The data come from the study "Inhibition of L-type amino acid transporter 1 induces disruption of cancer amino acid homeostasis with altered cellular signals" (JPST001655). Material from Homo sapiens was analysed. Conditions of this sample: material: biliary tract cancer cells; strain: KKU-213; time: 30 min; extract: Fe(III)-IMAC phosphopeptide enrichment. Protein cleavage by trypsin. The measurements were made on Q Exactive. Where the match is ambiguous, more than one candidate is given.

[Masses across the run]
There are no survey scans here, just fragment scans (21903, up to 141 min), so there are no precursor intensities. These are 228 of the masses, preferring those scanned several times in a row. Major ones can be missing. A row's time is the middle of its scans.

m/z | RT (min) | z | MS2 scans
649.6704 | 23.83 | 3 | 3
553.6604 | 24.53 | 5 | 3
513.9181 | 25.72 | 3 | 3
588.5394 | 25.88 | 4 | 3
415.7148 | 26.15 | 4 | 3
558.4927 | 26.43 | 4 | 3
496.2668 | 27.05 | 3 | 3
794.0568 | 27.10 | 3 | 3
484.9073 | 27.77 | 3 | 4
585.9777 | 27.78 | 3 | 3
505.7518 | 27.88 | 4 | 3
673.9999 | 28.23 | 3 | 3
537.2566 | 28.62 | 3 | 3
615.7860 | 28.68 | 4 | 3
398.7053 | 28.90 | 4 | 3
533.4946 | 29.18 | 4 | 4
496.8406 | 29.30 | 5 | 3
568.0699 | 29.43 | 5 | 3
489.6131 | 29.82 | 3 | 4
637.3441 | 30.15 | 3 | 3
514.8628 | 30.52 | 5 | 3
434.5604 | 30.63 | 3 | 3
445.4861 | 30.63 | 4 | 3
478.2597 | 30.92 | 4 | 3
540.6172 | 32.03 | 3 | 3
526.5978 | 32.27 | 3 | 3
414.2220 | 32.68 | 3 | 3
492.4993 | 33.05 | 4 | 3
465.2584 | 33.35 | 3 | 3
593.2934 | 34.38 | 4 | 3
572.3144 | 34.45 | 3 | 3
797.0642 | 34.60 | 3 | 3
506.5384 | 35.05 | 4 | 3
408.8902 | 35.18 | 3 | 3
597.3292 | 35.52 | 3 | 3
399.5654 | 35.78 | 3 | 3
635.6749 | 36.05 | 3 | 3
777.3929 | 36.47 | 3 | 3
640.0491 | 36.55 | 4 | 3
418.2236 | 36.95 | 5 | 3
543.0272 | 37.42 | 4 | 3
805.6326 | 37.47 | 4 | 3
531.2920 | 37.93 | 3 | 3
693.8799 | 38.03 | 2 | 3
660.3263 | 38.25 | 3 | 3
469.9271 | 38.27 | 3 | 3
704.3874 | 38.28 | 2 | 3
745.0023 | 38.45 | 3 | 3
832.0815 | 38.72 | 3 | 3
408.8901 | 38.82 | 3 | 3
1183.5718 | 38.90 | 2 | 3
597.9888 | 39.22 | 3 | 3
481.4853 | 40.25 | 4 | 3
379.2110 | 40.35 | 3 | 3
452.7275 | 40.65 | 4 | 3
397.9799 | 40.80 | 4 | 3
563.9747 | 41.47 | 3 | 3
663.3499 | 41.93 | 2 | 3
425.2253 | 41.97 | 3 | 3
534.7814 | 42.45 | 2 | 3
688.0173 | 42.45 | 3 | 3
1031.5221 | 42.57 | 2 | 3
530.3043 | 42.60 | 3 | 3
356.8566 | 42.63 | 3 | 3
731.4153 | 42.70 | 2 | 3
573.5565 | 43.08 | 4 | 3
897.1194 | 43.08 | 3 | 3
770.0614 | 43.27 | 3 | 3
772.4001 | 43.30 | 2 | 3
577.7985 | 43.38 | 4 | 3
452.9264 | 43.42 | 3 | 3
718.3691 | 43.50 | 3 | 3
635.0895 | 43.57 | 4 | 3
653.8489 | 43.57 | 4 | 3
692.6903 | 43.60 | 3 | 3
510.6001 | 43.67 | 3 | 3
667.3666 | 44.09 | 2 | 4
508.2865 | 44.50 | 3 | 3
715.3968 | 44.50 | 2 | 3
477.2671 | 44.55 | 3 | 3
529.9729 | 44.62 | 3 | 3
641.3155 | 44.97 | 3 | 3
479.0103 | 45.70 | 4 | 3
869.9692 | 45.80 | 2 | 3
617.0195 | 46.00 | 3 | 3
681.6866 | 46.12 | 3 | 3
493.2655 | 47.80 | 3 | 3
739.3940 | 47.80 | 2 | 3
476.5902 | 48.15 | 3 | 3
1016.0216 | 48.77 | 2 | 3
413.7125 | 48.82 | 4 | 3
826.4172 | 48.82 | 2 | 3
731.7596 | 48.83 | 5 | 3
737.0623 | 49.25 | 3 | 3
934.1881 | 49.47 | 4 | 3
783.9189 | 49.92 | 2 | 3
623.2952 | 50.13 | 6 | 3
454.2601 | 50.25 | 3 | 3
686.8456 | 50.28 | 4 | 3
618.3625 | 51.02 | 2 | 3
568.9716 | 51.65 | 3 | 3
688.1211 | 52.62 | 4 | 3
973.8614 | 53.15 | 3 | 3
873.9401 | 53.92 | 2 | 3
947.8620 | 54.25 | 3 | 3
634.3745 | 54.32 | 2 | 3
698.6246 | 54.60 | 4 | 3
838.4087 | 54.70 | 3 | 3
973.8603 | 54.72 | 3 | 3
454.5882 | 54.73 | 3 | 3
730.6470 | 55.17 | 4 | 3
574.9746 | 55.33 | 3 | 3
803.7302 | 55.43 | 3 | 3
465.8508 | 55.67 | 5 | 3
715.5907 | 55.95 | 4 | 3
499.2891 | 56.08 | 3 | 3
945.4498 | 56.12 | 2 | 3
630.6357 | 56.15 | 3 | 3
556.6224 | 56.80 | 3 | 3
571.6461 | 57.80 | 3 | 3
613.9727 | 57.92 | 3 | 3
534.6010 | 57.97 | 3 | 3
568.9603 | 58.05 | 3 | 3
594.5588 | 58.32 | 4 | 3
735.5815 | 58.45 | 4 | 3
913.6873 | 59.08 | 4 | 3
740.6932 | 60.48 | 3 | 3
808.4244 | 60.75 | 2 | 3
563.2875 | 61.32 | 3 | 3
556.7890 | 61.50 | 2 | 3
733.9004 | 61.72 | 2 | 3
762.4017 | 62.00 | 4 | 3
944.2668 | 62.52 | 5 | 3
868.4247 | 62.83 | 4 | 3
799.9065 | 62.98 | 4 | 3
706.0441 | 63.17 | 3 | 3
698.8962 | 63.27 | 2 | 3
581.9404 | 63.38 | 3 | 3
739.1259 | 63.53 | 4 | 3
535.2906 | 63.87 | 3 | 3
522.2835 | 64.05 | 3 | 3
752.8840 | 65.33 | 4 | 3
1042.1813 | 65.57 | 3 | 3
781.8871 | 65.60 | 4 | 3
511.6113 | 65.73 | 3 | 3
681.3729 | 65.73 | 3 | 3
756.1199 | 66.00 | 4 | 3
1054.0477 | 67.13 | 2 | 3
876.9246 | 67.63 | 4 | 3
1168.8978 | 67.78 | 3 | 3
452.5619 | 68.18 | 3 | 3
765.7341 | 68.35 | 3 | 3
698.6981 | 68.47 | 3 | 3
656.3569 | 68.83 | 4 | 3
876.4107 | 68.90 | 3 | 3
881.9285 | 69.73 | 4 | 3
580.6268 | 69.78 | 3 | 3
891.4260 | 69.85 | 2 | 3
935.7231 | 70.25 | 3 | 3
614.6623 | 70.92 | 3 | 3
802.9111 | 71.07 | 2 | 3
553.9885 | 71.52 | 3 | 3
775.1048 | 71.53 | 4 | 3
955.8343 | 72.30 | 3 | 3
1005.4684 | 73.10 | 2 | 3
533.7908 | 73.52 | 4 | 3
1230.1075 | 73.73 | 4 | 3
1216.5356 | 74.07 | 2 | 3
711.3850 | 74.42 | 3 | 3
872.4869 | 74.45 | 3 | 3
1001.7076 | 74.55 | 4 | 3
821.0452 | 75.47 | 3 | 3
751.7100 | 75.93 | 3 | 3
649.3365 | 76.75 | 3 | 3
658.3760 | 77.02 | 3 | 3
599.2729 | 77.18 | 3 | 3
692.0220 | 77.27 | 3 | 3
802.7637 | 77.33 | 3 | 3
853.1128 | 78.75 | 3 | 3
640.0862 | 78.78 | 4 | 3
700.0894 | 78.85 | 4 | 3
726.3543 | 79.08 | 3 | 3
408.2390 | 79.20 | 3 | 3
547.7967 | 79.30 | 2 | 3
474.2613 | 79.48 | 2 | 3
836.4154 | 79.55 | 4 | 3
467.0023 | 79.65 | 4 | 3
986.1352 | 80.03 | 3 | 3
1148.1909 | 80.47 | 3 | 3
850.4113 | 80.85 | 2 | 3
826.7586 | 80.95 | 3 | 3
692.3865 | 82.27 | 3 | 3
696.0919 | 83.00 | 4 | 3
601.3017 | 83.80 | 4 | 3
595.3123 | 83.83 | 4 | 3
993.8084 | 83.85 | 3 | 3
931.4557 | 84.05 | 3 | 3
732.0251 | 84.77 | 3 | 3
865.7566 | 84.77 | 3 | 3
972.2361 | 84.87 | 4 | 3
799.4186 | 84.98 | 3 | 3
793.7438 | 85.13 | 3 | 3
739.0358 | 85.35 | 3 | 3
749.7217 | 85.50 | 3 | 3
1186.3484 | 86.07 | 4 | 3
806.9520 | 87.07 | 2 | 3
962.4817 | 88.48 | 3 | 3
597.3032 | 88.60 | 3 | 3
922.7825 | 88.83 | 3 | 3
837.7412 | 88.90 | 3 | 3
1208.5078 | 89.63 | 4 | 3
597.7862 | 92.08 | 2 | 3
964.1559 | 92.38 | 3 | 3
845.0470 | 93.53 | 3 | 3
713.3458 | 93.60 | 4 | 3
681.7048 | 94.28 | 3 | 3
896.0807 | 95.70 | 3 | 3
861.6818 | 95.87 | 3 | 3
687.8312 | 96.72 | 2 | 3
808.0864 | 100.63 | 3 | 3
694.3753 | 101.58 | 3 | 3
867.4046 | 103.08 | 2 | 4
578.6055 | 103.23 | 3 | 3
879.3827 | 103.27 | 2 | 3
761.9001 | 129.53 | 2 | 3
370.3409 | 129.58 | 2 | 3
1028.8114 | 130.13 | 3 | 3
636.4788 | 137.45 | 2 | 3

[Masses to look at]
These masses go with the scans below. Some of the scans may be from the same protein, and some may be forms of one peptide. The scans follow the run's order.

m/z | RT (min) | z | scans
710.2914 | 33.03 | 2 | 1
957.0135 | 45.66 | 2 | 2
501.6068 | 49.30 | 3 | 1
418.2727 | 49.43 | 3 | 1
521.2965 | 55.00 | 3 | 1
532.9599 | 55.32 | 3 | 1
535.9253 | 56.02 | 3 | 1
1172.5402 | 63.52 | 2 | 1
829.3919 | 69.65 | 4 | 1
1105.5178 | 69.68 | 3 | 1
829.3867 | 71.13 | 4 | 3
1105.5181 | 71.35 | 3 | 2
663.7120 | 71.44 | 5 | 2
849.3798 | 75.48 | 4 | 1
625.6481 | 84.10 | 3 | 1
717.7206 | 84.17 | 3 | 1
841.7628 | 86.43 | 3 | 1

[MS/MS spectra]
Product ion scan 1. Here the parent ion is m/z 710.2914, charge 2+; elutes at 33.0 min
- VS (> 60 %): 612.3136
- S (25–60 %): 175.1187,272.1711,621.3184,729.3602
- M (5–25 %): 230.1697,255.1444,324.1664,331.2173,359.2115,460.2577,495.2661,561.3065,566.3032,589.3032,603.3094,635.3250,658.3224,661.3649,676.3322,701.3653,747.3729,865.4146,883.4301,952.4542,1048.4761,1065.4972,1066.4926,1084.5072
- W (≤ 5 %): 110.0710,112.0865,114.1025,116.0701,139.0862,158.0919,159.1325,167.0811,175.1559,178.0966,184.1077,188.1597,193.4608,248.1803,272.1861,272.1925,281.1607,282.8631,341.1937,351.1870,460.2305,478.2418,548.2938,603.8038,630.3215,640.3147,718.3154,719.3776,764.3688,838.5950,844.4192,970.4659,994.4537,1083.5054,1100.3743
Likeliest peptide: [TMT6plex]-ETES[Phospho]APGS[Phospho]PR (confidence 99%)
Peak assignments: 175.12 (y1 +R); 272.17 (y2 +P); 359.21 (b1 +[TMT6plex]-E); 460.26 (b2 +T); 589.30 (b3 +E); 158.09 (y1-17); 255.14 (y2-17); 341.19 (y3-98); 495.27 (y5-98); 566.30 (y6-98); 658.32 (b4-98); 729.36 (b5-98); 883.43 (b7-98); 331.22 (a1); 561.31 (a3); 112.09 (immonium R-17); 230.17 (tag ion)

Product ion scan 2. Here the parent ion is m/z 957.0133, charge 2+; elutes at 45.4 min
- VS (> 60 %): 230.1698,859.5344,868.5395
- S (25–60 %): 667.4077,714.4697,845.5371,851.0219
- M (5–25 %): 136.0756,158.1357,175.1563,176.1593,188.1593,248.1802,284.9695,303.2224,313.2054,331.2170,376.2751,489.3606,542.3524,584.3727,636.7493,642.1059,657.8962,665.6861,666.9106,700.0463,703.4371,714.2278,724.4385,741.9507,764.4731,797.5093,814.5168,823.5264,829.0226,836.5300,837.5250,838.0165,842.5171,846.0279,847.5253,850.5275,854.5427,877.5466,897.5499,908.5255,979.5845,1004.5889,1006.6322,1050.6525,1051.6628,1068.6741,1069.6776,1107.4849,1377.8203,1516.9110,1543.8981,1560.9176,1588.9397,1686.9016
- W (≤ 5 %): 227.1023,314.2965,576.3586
Likeliest peptide: [TMT6plex]-TPRT[Phospho]PRT[Phospho]PQLK[TMT6plex] (confidence 95%)
Peak assignments: 376.28 (y1 +K[TMT6plex]); 489.36 (y2 +L); 714.47 (y4 +PQ); 331.22 (b1 +[TMT6plex]-T); 584.37 (b3 +PR); 797.51 (y5-98); 1050.65 (y7-98); 667.41 (b4-98); 303.22 (a1); 230.17 (tag ion)

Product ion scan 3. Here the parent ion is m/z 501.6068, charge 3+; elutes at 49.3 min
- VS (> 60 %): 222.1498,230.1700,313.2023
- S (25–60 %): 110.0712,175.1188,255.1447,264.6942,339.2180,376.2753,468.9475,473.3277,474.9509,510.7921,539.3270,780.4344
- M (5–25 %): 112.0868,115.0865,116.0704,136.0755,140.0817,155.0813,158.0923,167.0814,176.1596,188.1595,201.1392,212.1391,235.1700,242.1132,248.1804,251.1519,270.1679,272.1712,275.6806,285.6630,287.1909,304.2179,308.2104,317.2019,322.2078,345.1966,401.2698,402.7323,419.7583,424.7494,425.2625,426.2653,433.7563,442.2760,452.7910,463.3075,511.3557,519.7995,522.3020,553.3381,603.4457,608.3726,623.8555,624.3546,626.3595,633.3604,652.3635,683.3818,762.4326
Likeliest peptide: [TMT6plex]-GRIS[Phospho]PGSPGLPR (confidence 99%)
Peak assignments: 175.12 (y1 +R); 272.17 (y2 +P); 442.28 (y4 +GL); 539.33 (y5 +P); 270.17 (y5(2+)); 626.36 (y6 +S); 683.38 (y7 +G); 780.43 (y8 +P); 287.19 (b1 +[TMT6plex]-G); 222.15 (b2(2+) +R); 158.09 (y1-17); 255.14 (y2-17); 522.30 (y5-17); 426.27 (b2-17); 313.20 (b4-98(2+)); 433.76 (b7-98(2+)); 510.79 (b9-98(2+)); 468.95 (precursor-98(3+)); 155.08 (internal-PG); 242.11 (internal-PGS); 112.09 (immonium R-17); 230.17 (tag ion)

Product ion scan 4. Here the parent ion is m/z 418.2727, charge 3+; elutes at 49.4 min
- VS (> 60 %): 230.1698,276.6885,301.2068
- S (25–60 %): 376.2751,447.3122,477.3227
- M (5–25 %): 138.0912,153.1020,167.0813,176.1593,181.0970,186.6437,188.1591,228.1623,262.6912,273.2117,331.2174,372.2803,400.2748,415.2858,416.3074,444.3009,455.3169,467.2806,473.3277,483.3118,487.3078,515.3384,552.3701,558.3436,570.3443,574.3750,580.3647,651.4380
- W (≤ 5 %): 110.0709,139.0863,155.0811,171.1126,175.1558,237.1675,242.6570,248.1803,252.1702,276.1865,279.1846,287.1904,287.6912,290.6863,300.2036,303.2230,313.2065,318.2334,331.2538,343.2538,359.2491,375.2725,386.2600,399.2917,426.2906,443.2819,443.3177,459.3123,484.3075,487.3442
Likeliest peptide: [TMT6plex]-AVT[Dehydrated]PVPTK[TMT6plex] (confidence 90%)
Peak assignments: 376.28 (y1 +K[TMT6plex]); 477.32 (y2 +T); 574.38 (y3 +P); 287.69 (y3(2+)); 301.21 (b1 +[TMT6plex]-A); 400.27 (b2 +V); 483.31 (b3 +T[Dehydrated]); 580.36 (b4 +P); 359.25 (y1-17); 459.31 (y2-18); 273.21 (a1); 372.28 (a2); 455.32 (a3); 552.37 (a4); 230.17 (tag ion)

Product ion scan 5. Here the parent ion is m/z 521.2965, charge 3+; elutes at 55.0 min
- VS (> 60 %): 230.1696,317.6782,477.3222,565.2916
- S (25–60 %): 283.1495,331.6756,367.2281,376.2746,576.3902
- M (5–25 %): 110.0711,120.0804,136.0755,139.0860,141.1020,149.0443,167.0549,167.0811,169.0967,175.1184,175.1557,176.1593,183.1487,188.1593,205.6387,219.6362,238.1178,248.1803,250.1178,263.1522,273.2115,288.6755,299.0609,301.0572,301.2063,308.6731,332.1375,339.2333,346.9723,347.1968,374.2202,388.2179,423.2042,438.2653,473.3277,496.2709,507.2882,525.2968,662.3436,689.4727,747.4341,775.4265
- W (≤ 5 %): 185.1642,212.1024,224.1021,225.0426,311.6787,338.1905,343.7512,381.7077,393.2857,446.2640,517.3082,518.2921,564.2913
Likeliest peptide: [TMT6plex]-HES[Phospho]PLLVTK[TMT6plex] (confidence 99%)
Peak assignments: 376.27 (y1 +K[TMT6plex]); 477.32 (y2 +T); 576.39 (y3 +V); 689.47 (y4 +L); 367.23 (b1 +[TMT6plex]-H); 496.27 (b2 +E); 332.14 (b3(2+) +S[Phospho]); 525.30 (y7-17(2+)); 565.29 (b3-98); 283.15 (b3-98(2+)); 662.34 (b4-98); 331.68 (b4-98(2+)); 775.43 (b5-98); 388.22 (b5-98(2+)); 339.23 (a1); 110.07 (immonium H); 230.17 (tag ion)

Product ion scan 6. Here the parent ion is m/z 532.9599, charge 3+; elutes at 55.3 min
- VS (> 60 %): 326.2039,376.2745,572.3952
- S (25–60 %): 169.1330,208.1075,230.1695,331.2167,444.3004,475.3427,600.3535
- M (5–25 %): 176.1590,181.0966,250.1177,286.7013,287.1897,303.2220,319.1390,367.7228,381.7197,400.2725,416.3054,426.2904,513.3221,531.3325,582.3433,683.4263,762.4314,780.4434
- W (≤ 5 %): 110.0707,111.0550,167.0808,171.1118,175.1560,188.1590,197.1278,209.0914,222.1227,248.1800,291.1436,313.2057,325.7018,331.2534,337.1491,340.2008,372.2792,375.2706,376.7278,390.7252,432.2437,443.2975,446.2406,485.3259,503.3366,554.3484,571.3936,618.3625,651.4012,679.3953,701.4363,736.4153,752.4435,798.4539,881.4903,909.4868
Likeliest peptide: [TMT6plex]-TLSS[Phospho]PTEPVK[TMT6plex] (confidence 80%); else [TMT6plex]-TLSSPT[Phospho]EPVK[TMT6plex] (confidence 20%)
These differ only in where the modification sits.
Peak assignments (first sequence): 376.27 (y1 +K[TMT6plex]); 475.34 (y2 +V); 572.40 (y3 +P); 286.70 (y3(2+)); 701.44 (y4 +E); 331.22 (b1 +[TMT6plex]-T); 444.30 (b2 +L); 531.33 (b3 +S); 683.43 (y4-18); 426.29 (b2-18); 513.32 (b3-18); 600.35 (b4-98); 798.45 (b6-98); 303.22 (a1); 416.31 (a2); 503.34 (a3); 169.13 (internal-PV-28); 197.13 (internal-PV); 230.17 (tag ion)

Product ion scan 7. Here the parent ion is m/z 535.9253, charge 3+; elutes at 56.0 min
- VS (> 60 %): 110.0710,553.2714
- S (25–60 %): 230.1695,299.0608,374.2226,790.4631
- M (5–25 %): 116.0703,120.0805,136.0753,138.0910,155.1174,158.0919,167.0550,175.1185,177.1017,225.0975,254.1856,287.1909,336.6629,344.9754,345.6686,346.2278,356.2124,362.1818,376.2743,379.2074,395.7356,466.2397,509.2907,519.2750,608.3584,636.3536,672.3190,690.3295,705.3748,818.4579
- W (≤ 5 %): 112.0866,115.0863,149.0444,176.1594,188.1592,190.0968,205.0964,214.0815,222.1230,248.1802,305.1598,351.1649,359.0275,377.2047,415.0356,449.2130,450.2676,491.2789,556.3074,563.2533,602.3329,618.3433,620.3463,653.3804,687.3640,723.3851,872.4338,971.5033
Likeliest peptide: [TMT6plex]-GSYVS[Phospho]IHSSGFR (confidence 99%)
Peak assignments: 175.12 (y1 +R); 379.21 (y3 +GF); 466.24 (y4 +S); 553.27 (y5 +S); 690.33 (y6 +H); 345.67 (y6(2+)); 287.19 (b1 +[TMT6plex]-G); 374.22 (b2 +S); 636.35 (b4 +YV); 158.09 (y1-17); 305.16 (y2-17); 362.18 (y3-17); 449.21 (y4-17); 672.32 (y6-18); 336.66 (y6-18(2+)); 872.43 (y8-98); 971.50 (y9-98); 356.21 (b2-18); 519.28 (b3-18); 618.34 (b4-18); 705.37 (b5-98); 818.46 (b6-98); 346.23 (a2); 509.29 (a3); 608.36 (a4); 177.10 (internal-GF-28); 205.10 (internal-GF); 225.10 (internal-HS); 110.07 (immonium H); 112.09 (immonium R-17); 120.08 (immonium F); 136.08 (immonium Y); 230.17 (tag ion)

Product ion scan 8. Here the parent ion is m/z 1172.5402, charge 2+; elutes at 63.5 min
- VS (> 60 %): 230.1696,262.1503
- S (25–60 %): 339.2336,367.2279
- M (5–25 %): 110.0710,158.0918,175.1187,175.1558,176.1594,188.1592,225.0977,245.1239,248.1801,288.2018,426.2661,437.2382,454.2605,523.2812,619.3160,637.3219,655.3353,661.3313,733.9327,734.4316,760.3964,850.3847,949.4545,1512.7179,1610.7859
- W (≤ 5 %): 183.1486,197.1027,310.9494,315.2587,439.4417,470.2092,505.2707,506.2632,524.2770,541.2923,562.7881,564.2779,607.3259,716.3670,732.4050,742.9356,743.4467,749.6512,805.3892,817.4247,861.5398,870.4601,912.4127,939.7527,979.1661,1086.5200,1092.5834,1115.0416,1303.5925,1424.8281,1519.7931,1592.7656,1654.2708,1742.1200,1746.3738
Likeliest peptide: [TMT6plex]-HSSNPPLES[Phospho]HVGWVMDSR (confidence 80%); else [TMT6plex]-HSS[Phospho]NPPLESHVGWVMDSR (confidence 20%)
These differ only in where the modification sits.
Peak assignments (first sequence): 175.12 (y1 +R); 262.15 (y2 +S); 850.38 (y7); 949.45 (y8 +V); 1086.52 (y9 +H); 367.23 (b1 +[TMT6plex]-H); 454.26 (b2 +S); 541.29 (b3 +S); 655.34 (b4 +N); 158.09 (y1-17); 245.12 (y2-17); 523.28 (b3-18); 637.32 (b4-18); 339.23 (a1); 426.27 (a2); 437.24 (internal-PPLE); 110.07 (immonium H); 230.17 (tag ion)

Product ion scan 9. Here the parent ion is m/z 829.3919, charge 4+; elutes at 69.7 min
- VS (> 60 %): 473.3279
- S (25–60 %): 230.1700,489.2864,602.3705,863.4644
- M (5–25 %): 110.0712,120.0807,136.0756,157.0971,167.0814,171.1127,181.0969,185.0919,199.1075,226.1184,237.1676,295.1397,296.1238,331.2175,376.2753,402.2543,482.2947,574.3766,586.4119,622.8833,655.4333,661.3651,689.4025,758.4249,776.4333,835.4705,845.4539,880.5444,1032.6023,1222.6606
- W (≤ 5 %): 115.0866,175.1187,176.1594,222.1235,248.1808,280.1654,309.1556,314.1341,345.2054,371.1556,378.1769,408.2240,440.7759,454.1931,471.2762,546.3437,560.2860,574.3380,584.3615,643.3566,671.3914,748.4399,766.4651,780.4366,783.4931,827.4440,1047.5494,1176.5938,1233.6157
Likeliest peptide: [TMT6plex]-TASISSSPSEGT[Phospho]PTVGSYGC[Carbamidomethyl]TPQS[Phospho]LPK[TMT6plex] (confidence 45%); else [TMT6plex]-TASISSSPSEGTPTVGSYGC[Carbamidomethyl]T[Phospho]PQS[Phospho]LPK[TMT6plex] (confidence 25%); else [TMT6plex]-TASISSSPSEGTPTVGS[Phospho]YGC[Carbamidomethyl]TPQS[Phospho]LPK[TMT6plex] (confidence 10%); else [TMT6plex]-TASISSSPSEGTPTVGSY[Phospho]GC[Carbamidomethyl]TPQS[Phospho]LPK[TMT6plex] (confidence 10%)
These differ only in where the modification sits.
Peak assignments (first sequence): 376.28 (y1 +K[TMT6plex]); 473.33 (y2 +P); 237.17 (y2(2+)); 586.41 (y3 +L); 331.22 (b1 +[TMT6plex]-T); 402.25 (b2 +A); 489.29 (b3 +S); 602.37 (b4 +I); 689.40 (b5 +S); 776.43 (b6 +S); 863.46 (b7 +S); 1047.55 (b9 +PS); 1176.59 (b10 +E); 1233.62 (b11 +G); 655.43 (y4-98); 783.49 (y5-98); 880.54 (y6-98); 440.78 (y6-98(2+)); 471.28 (b3-18); 584.36 (b4-18); 671.39 (b5-18); 758.42 (b6-18); 845.45 (b7-18); 574.38 (a4); 748.44 (a6); 835.47 (a7); 157.10 (internal-VG); 167.08 (internal-SP-18); 171.11 (internal-PT-28); 181.10 (internal-PT-18); 185.09 (internal-SP); 199.11 (internal-PT); 226.12 (internal-PQ); 296.12 (internal-PSE-18); 314.13 (internal-PSE); 371.16 (internal-PSEG); 136.08 (immonium Y); 230.17 (tag ion)

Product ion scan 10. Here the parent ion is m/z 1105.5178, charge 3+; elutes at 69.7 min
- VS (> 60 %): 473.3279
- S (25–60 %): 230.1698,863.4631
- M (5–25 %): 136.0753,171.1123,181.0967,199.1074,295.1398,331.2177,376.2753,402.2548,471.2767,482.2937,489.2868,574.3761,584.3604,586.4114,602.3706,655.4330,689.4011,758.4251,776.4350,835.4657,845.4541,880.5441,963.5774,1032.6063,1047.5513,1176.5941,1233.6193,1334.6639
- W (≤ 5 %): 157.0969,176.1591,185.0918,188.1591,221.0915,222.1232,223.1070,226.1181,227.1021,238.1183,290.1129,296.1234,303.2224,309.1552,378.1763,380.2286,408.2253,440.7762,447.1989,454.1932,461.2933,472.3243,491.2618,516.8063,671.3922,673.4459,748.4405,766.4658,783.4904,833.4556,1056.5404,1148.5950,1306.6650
Likeliest peptide: [TMT6plex]-TASISSSPSEGTPTVGSYGC[Carbamidomethyl]T[Phospho]PQS[Phospho]LPK[TMT6plex] (confidence 55%); else [TMT6plex]-TASISSSPSEGTPTVGS[Phospho]YGC[Carbamidomethyl]TPQS[Phospho]LPK[TMT6plex] (confidence 15%); else [TMT6plex]-TASISSSPSEGTPTVGSY[Phospho]GC[Carbamidomethyl]TPQS[Phospho]LPK[TMT6plex] (confidence 15%); else [TMT6plex]-TASISSSPSEGTPT[Phospho]VGSYGC[Carbamidomethyl]TPQS[Phospho]LPK[TMT6plex] (confidence 10%)
These differ only in where the modification sits.
Peak assignments (first sequence): 376.28 (y1 +K[TMT6plex]); 473.33 (y2 +P); 586.41 (y3 +L); 331.22 (b1 +[TMT6plex]-T); 402.25 (b2 +A); 489.29 (b3 +S); 602.37 (b4 +I); 689.40 (b5 +S); 776.44 (b6 +S); 863.46 (b7 +S); 1047.55 (b9 +PS); 1176.59 (b10 +E); 1233.62 (b11 +G); 1334.66 (b12 +T); 655.43 (y4-98); 783.49 (y5-98); 880.54 (y6-98); 440.78 (y6-98(2+)); 471.28 (b3-18); 584.36 (b4-18); 671.39 (b5-18); 758.43 (b6-18); 845.45 (b7-18); 303.22 (a1); 461.29 (a3); 574.38 (a4); 748.44 (a6); 1148.60 (a10); 1306.67 (a12); 157.10 (internal-VG); 171.11 (internal-TP-28); 181.10 (internal-TP-18); 185.09 (internal-SP); 199.11 (internal-TP); 221.09 (internal-YG); 226.12 (internal-PQ); 136.08 (immonium Y); 230.17 (tag ion)

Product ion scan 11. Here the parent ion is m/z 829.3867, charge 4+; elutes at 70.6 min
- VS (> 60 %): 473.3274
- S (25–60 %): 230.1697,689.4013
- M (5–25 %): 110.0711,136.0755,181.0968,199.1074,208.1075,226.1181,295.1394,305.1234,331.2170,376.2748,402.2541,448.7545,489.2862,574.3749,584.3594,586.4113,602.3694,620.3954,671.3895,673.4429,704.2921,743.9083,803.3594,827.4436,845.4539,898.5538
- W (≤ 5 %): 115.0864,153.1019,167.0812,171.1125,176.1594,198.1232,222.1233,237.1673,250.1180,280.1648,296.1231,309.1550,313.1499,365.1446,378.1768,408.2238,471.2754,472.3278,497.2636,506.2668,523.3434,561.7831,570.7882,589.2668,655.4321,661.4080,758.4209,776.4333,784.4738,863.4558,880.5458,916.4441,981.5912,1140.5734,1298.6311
Likeliest peptide: [TMT6plex]-TASISSSPSEGT[Phospho]PTVGSYGC[Carbamidomethyl]T[Phospho]PQSLPK[TMT6plex] (confidence 20%); else [TMT6plex]-TASISSS[Phospho]PSEGTPTVGSYGC[Carbamidomethyl]T[Phospho]PQSLPK[TMT6plex] (confidence 15%); else [TMT6plex]-TASISSS[Phospho]PSEGT[Phospho]PTVGSYGC[Carbamidomethyl]TPQSLPK[TMT6plex] (confidence 10%); else [TMT6plex]-TASISSSPS[Phospho]EGTPTVGSYGC[Carbamidomethyl]T[Phospho]PQSLPK[TMT6plex] (confidence 5%)
These differ only in where the modification sits.
Peak assignments (first sequence): 376.27 (y1 +K[TMT6plex]); 473.33 (y2 +P); 237.17 (y2(2+)); 586.41 (y3 +L); 673.44 (y4 +S); 898.55 (y6 +PQ); 331.22 (b1 +[TMT6plex]-T); 402.25 (b2 +A); 489.29 (b3 +S); 602.37 (b4 +I); 689.40 (b5 +S); 776.43 (b6 +S); 655.43 (y4-18); 784.47 (y5-17); 880.55 (y6-18); 981.59 (y7-98); 471.28 (b3-18); 584.36 (b4-18); 671.39 (b5-18); 758.42 (b6-18); 845.45 (b7-18); 574.37 (a4); 661.41 (a5); 171.11 (internal-PT-28); 181.10 (internal-PT-18); 198.12 (internal-PQ-28); 199.11 (internal-PT); 226.12 (internal-PQ); 295.14 (internal-PQS-18); 313.15 (internal-PQS); 365.14 (internal-GSYG); 136.08 (immonium Y); 230.17 (tag ion)

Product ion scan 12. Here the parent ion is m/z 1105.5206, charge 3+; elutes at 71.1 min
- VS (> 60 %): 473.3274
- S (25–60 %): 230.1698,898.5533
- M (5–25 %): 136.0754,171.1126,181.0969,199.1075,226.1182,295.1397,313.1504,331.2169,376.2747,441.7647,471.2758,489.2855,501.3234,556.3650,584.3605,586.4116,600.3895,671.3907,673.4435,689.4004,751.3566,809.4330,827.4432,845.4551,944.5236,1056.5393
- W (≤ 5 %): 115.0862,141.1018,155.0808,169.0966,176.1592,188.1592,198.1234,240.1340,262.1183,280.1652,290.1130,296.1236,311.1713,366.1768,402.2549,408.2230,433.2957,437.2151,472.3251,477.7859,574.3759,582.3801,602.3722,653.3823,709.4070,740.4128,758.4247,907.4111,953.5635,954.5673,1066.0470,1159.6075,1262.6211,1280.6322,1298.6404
Likeliest peptide: [TMT6plex]-TASISSS[Phospho]PSEGTPTVGSYGC[Carbamidomethyl]T[Phospho]PQSLPK[TMT6plex] (confidence 25%); else [TMT6plex]-TASISSS[Phospho]PSEGT[Phospho]PTVGSYGC[Carbamidomethyl]TPQSLPK[TMT6plex] (confidence 15%); else [TMT6plex]-TASISS[Phospho]SPSEGTPTVGSYGC[Carbamidomethyl]T[Phospho]PQSLPK[TMT6plex] (confidence 10%); else [TMT6plex]-TASISSS[Phospho]PSEGTPTVGS[Phospho]YGC[Carbamidomethyl]TPQSLPK[TMT6plex] (confidence 5%)
These differ only in where the modification sits.
Peak assignments (first sequence): 376.27 (y1 +K[TMT6plex]); 473.33 (y2 +P); 586.41 (y3 +L); 673.44 (y4 +S); 898.55 (y6 +PQ); 331.22 (b1 +[TMT6plex]-T); 402.25 (b2 +A); 489.29 (b3 +S); 602.37 (b4 +I); 689.40 (b5 +S); 471.28 (b3-18); 584.36 (b4-18); 671.39 (b5-18); 758.42 (b6-18); 845.46 (b7-98); 574.38 (a4); 171.11 (internal-TP-28); 181.10 (internal-TP-18); 198.12 (internal-PQ-28); 199.11 (internal-TP); 226.12 (internal-PQ); 295.14 (internal-PQS-18); 313.15 (internal-PQS); 136.08 (immonium Y); 230.17 (tag ion)

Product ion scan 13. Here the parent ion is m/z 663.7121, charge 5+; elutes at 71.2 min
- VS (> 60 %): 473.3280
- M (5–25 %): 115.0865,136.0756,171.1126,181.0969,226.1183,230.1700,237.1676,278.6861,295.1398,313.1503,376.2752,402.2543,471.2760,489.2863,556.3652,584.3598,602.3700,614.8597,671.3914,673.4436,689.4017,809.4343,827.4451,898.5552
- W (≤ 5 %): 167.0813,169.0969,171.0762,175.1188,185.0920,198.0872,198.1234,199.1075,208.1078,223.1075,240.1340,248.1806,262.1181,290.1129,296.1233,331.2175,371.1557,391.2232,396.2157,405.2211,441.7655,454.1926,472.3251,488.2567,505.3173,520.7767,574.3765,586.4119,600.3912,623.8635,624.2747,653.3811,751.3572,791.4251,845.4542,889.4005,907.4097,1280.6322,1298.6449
Likeliest peptide: [TMT6plex]-TASISSS[Phospho]PSEGT[Phospho]PTVGSYGC[Carbamidomethyl]TPQSLPK[TMT6plex] (confidence 20%); else [TMT6plex]-TASISSS[Phospho]PSEGTPTVGSYGC[Carbamidomethyl]T[Phospho]PQSLPK[TMT6plex] (confidence 15%); else [TMT6plex]-TASISS[Phospho]SPSEGT[Phospho]PTVGSYGC[Carbamidomethyl]TPQSLPK[TMT6plex] (confidence 5%); else [TMT6plex]-TASISS[Phospho]SPSEGTPTVGSYGC[Carbamidomethyl]T[Phospho]PQSLPK[TMT6plex] (confidence 5%)
These differ only in where the modification sits.
Peak assignments (first sequence): 376.28 (y1 +K[TMT6plex]); 473.33 (y2 +P); 237.17 (y2(2+)); 586.41 (y3 +L); 673.44 (y4 +S); 898.56 (y6 +PQ); 331.22 (b1 +[TMT6plex]-T); 402.25 (b2 +A); 489.29 (b3 +S); 602.37 (b4 +I); 689.40 (b5 +S); 471.28 (b3-18); 584.36 (b4-18); 671.39 (b5-18); 845.45 (b7-98); 574.38 (a4); 167.08 (internal-PS-18); 171.11 (internal-PT-28); 181.10 (internal-PT-18); 185.09 (internal-PS); 198.12 (internal-PQ-28); 199.11 (internal-PT); 226.12 (internal-PQ); 295.14 (internal-PQS-18); 313.15 (internal-PQS); 371.16 (internal-PSEG); 136.08 (immonium Y); 230.17 (tag ion)

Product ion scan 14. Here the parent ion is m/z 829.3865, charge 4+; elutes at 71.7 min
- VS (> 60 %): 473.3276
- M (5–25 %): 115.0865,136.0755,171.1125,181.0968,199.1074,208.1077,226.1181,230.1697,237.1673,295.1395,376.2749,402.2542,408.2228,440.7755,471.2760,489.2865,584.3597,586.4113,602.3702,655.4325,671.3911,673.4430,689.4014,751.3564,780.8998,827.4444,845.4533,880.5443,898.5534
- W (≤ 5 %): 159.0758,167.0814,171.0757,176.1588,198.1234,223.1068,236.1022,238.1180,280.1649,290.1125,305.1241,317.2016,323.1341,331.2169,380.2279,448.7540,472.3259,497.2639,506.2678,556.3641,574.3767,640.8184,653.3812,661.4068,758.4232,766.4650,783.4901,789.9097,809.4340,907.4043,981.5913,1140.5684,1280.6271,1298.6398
Likeliest peptide: [TMT6plex]-TASISSS[Phospho]PSEGTPTVGSYGC[Carbamidomethyl]T[Phospho]PQSLPK[TMT6plex] (confidence 20%); else [TMT6plex]-TASISSS[Phospho]PSEGTPTVGSYGC[Carbamidomethyl]TPQS[Phospho]LPK[TMT6plex] (confidence 15%); else [TMT6plex]-TASISSS[Phospho]PSEGT[Phospho]PTVGSYGC[Carbamidomethyl]TPQSLPK[TMT6plex] (confidence 10%); else [TMT6plex]-TASISS[Phospho]SPSEGTPTVGSYGC[Carbamidomethyl]T[Phospho]PQSLPK[TMT6plex] (confidence 5%)
These differ only in where the modification sits.
Peak assignments (first sequence): 376.27 (y1 +K[TMT6plex]); 473.33 (y2 +P); 237.17 (y2(2+)); 586.41 (y3 +L); 673.44 (y4 +S); 898.55 (y6 +PQ); 331.22 (b1 +[TMT6plex]-T); 402.25 (b2 +A); 489.29 (b3 +S); 602.37 (b4 +I); 689.40 (b5 +S); 655.43 (y4-18); 783.49 (y5-18); 880.54 (y6-18); 440.78 (y6-18(2+)); 981.59 (y7-98); 471.28 (b3-18); 584.36 (b4-18); 671.39 (b5-18); 758.42 (b6-18); 845.45 (b7-98); 574.38 (a4); 661.41 (a5); 159.08 (internal-AS); 171.11 (internal-TP-28); 181.10 (internal-TP-18); 198.12 (internal-PQ-28); 199.11 (internal-TP); 226.12 (internal-PQ); 136.08 (immonium Y); 230.17 (tag ion)

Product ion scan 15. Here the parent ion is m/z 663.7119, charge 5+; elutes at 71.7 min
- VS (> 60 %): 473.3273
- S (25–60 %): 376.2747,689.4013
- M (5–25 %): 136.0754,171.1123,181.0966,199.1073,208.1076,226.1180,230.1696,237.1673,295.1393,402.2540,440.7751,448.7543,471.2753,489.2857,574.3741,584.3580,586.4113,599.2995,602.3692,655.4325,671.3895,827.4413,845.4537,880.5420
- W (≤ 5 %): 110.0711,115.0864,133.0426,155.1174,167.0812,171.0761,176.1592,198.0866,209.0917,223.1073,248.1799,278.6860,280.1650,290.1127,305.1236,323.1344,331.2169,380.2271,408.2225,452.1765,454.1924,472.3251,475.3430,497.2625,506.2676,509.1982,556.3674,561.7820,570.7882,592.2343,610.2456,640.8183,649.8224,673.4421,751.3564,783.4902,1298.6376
Likeliest peptide: [TMT6plex]-TASISSS[Phospho]PSEGTPTVGSYGC[Carbamidomethyl]TPQS[Phospho]LPK[TMT6plex] (confidence 40%); else [TMT6plex]-TASISS[Phospho]SPSEGTPTVGSYGC[Carbamidomethyl]TPQS[Phospho]LPK[TMT6plex] (confidence 15%); else [TMT6plex]-TASISSSPSEGTPTVGSYGC[Carbamidomethyl]T[Phospho]PQS[Phospho]LPK[TMT6plex] (confidence 10%); else [TMT6plex]-TASISSSPSEGT[Phospho]PTVGSYGC[Carbamidomethyl]TPQS[Phospho]LPK[TMT6plex] (confidence 5%)
These differ only in where the modification sits.
Peak assignments (first sequence): 376.27 (y1 +K[TMT6plex]); 473.33 (y2 +P); 237.17 (y2(2+)); 586.41 (y3 +L); 331.22 (b1 +[TMT6plex]-T); 402.25 (b2 +A); 489.29 (b3 +S); 602.37 (b4 +I); 689.40 (b5 +S); 655.43 (y4-98); 783.49 (y5-98); 880.54 (y6-98); 440.78 (y6-98(2+)); 471.28 (b3-18); 584.36 (b4-18); 671.39 (b5-18); 845.45 (b7-98); 574.37 (a4); 171.11 (internal-TP-28); 181.10 (internal-TP-18); 199.11 (internal-TP); 226.12 (internal-PQ); 133.04 (immonium C(cam)); 136.08 (immonium Y); 230.17 (tag ion)

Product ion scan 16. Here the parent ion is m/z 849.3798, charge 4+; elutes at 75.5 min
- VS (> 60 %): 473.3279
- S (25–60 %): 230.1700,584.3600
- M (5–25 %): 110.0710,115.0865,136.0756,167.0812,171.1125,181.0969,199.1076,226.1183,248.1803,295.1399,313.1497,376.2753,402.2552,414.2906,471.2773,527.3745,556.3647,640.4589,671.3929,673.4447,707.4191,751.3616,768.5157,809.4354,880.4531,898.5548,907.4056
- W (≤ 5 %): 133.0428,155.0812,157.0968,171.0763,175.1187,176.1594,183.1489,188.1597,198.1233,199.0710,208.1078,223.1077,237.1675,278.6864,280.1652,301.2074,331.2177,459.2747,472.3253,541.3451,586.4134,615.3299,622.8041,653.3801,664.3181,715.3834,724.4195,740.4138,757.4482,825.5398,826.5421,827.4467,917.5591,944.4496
Likeliest peptide: [TMT6plex]-TAS[Phospho]ISS[Phospho]S[Phospho]PSEGTPTVGSYGC[Carbamidomethyl]TPQSLPK[TMT6plex] (confidence 65%); else [TMT6plex]-TAS[Phospho]IS[Phospho]SS[Phospho]PSEGTPTVGSYGC[Carbamidomethyl]TPQSLPK[TMT6plex] (confidence 10%)
These differ only in where the modification sits.
Peak assignments (first sequence): 376.28 (y1 +K[TMT6plex]); 473.33 (y2 +P); 237.17 (y2(2+)); 586.41 (y3 +L); 673.44 (y4 +S); 898.55 (y6 +PQ); 331.22 (b1 +[TMT6plex]-T); 402.26 (b2 +A); 471.28 (b3-98); 584.36 (b4-98); 671.39 (b5-98); 751.36 (b5-18); 157.10 (internal-VG); 171.11 (internal-TP-28); 181.10 (internal-TP-18); 198.12 (internal-PQ-28); 199.11 (internal-TP); 226.12 (internal-PQ); 295.14 (internal-PQS-18); 313.15 (internal-PQS); 133.04 (immonium C(cam)); 136.08 (immonium Y); 230.17 (tag ion)

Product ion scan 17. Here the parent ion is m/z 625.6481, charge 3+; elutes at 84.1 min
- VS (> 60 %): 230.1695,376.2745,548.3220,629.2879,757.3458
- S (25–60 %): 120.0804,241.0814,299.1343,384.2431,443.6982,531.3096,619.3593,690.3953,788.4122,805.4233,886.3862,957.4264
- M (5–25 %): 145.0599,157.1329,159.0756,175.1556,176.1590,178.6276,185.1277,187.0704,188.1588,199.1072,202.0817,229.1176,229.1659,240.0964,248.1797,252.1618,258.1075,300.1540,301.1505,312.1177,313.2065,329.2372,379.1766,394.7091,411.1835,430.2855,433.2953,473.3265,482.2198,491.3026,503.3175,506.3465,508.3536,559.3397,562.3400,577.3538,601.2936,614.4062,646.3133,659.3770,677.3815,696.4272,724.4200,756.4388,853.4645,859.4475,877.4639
Likeliest peptide: [TMT6plex]-T[Phospho]AFQEALDAAGDK[TMT6plex] (confidence 99%)
Peak assignments: 376.27 (y1 +K[TMT6plex]); 491.30 (y2 +D); 548.32 (y3 +G); 619.36 (y4 +A); 690.40 (y5 +A); 805.42 (y6 +D); 411.18 (b1 +[TMT6plex]-T[Phospho]); 482.22 (b2 +A); 629.29 (b3 +F); 757.35 (b4 +Q); 886.39 (b5 +E); 957.43 (b6 +A); 384.24 (b2-98); 531.31 (b3-98); 788.41 (b5-98); 859.45 (b6-98); 601.29 (a3); 157.13 (internal-AL-28); 159.08 (internal-DA-28); 185.13 (internal-AL); 187.07 (internal-DA); 229.12 (internal-LD); 240.10 (internal-QE-18); 258.11 (internal-QE); 300.15 (internal-ALD); 120.08 (immonium F); 230.17 (tag ion)

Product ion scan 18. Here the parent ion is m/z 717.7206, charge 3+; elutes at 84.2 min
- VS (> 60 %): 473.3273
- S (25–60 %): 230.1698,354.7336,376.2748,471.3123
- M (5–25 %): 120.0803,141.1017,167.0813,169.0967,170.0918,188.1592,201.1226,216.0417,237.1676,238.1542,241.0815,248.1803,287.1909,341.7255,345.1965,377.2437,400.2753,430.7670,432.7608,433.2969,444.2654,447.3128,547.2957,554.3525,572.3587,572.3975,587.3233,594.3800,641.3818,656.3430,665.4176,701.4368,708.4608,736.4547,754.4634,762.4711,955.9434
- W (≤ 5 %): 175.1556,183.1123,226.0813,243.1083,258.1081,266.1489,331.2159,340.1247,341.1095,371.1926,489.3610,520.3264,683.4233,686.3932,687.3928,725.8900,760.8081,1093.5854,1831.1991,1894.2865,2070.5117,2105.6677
Likeliest peptide: [TMT6plex]-GLATS[Phospho]LQNDLQEVPK[TMT6plex] (confidence 98%)
Peak assignments: 376.27 (y1 +K[TMT6plex]); 473.33 (y2 +P); 237.17 (y2(2+)); 572.40 (y3 +V); 701.44 (y4 +E); 287.19 (b1 +[TMT6plex]-G); 400.28 (b2 +L); 471.31 (b3 +A); 572.36 (b4 +T); 683.42 (y4-18); 554.35 (b4-18); 641.38 (b5-98); 754.46 (b6-98); 371.19 (internal-LQE); 230.17 (tag ion)

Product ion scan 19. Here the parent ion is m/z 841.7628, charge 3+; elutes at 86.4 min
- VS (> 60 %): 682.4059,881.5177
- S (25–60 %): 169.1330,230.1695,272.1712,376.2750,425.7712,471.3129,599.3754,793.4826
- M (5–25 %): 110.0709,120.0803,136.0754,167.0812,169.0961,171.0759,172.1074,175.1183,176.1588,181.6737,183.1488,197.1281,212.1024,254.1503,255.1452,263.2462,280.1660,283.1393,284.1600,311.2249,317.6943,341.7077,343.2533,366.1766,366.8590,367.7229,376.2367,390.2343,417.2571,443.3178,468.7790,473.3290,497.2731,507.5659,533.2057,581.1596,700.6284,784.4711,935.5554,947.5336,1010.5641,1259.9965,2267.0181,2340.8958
Likeliest peptide: [TMT6plex]-LGAQT[Phospho]PVGVS[Phospho]TLEPGQTLLPR (confidence 70%); else [TMT6plex]-LGAQT[Phospho]PVGVST[Phospho]LEPGQTLLPR (confidence 30%)
These differ only in where the modification sits.
Peak assignments (first sequence): 175.12 (y1 +R); 272.17 (y2 +P); 784.47 (y7); 881.52 (y8 +P); 1010.56 (y9 +E); 343.25 (b1 +[TMT6plex]-L); 471.31 (b3 +GA); 599.38 (b4 +Q); 255.15 (y2-17); 497.27 (y9-17(2+)); 682.41 (b5-98); 935.56 (b8-98); 443.32 (a3); 254.15 (internal-PVG); 283.14 (internal-PGQ); 230.17 (tag ion)

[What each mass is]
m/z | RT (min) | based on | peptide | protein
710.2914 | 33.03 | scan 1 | [TMT6plex]-ETES[Phospho]APGS[Phospho]PR | LARP1
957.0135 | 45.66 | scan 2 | [TMT6plex]-TPRT[Phospho]PRT[Phospho]PQLK[TMT6plex] | LARP1
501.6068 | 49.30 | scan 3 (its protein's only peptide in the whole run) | [TMT6plex]-GRIS[Phospho]PGSPGLPR | SUN1 (rests on one peptide)
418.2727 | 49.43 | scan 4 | [TMT6plex]-AVT[Dehydrated]PVPTK[TMT6plex] | LARP1
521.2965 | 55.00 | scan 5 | [TMT6plex]-HES[Phospho]PLLVTK[TMT6plex] | RUBCN
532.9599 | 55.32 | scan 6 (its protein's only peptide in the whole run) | [TMT6plex]-TLSS[Phospho]PTEPVK[TMT6plex] (site uncertain) | PSMB10 (rests on one peptide)
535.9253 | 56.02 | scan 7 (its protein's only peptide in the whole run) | [TMT6plex]-GSYVS[Phospho]IHSSGFR | DDX39A (or a close relative) (rests on one peptide)
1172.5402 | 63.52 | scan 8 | [TMT6plex]-HSSNPPLES[Phospho]HVGWVMDSR (site uncertain) | LARP1
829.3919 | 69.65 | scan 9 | [TMT6plex]-TASISSSPSEGT[Phospho]PTVGSYGC[Carbamidomethyl]TPQS[Phospho]LPK[TMT6plex] (site uncertain) | LARP1
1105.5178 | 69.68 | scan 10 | [TMT6plex]-TASISSSPSEGTPTVGSYGC[Carbamidomethyl]T[Phospho]PQS[Phospho]LPK[TMT6plex] (site uncertain) | LARP1
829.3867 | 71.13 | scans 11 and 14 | [TMT6plex]-TASISSSPSEGT[Phospho]PTVGSYGC[Carbamidomethyl]T[Phospho]PQSLPK[TMT6plex] (only a guess) | LARP1, if the peptide is right
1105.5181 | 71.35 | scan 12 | [TMT6plex]-TASISSS[Phospho]PSEGTPTVGSYGC[Carbamidomethyl]T[Phospho]PQSLPK[TMT6plex] (only a guess) | LARP1, if the peptide is right
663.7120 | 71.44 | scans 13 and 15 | [TMT6plex]-TASISSS[Phospho]PSEGTPTVGSYGC[Carbamidomethyl]TPQS[Phospho]LPK[TMT6plex] (only a guess) | LARP1, if the peptide is right
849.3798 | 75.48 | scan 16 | [TMT6plex]-TAS[Phospho]ISS[Phospho]S[Phospho]PSEGTPTVGSYGC[Carbamidomethyl]TPQSLPK[TMT6plex] (uncertain) | LARP1, if the peptide is right
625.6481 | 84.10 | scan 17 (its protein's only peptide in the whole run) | [TMT6plex]-T[Phospho]AFQEALDAAGDK[TMT6plex] | TXN (rests on one peptide)
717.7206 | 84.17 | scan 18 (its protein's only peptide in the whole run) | [TMT6plex]-GLATS[Phospho]LQNDLQEVPK[TMT6plex] | SPART (rests on one peptide)
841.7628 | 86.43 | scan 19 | [TMT6plex]-LGAQT[Phospho]PVGVS[Phospho]TLEPGQTLLPR (site uncertain) | FARP2

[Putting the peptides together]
- Scans 1, 2, 4, 8, 9 and 10: 5 peptides of La-related protein 1 (LARP1, Q6PKG0). These scans cover residues 514-531, 782-792, 822-839 and 845-871 of its 1096 residues. Scans 11, 12, 13, 14, 15 and 16 may belong here too.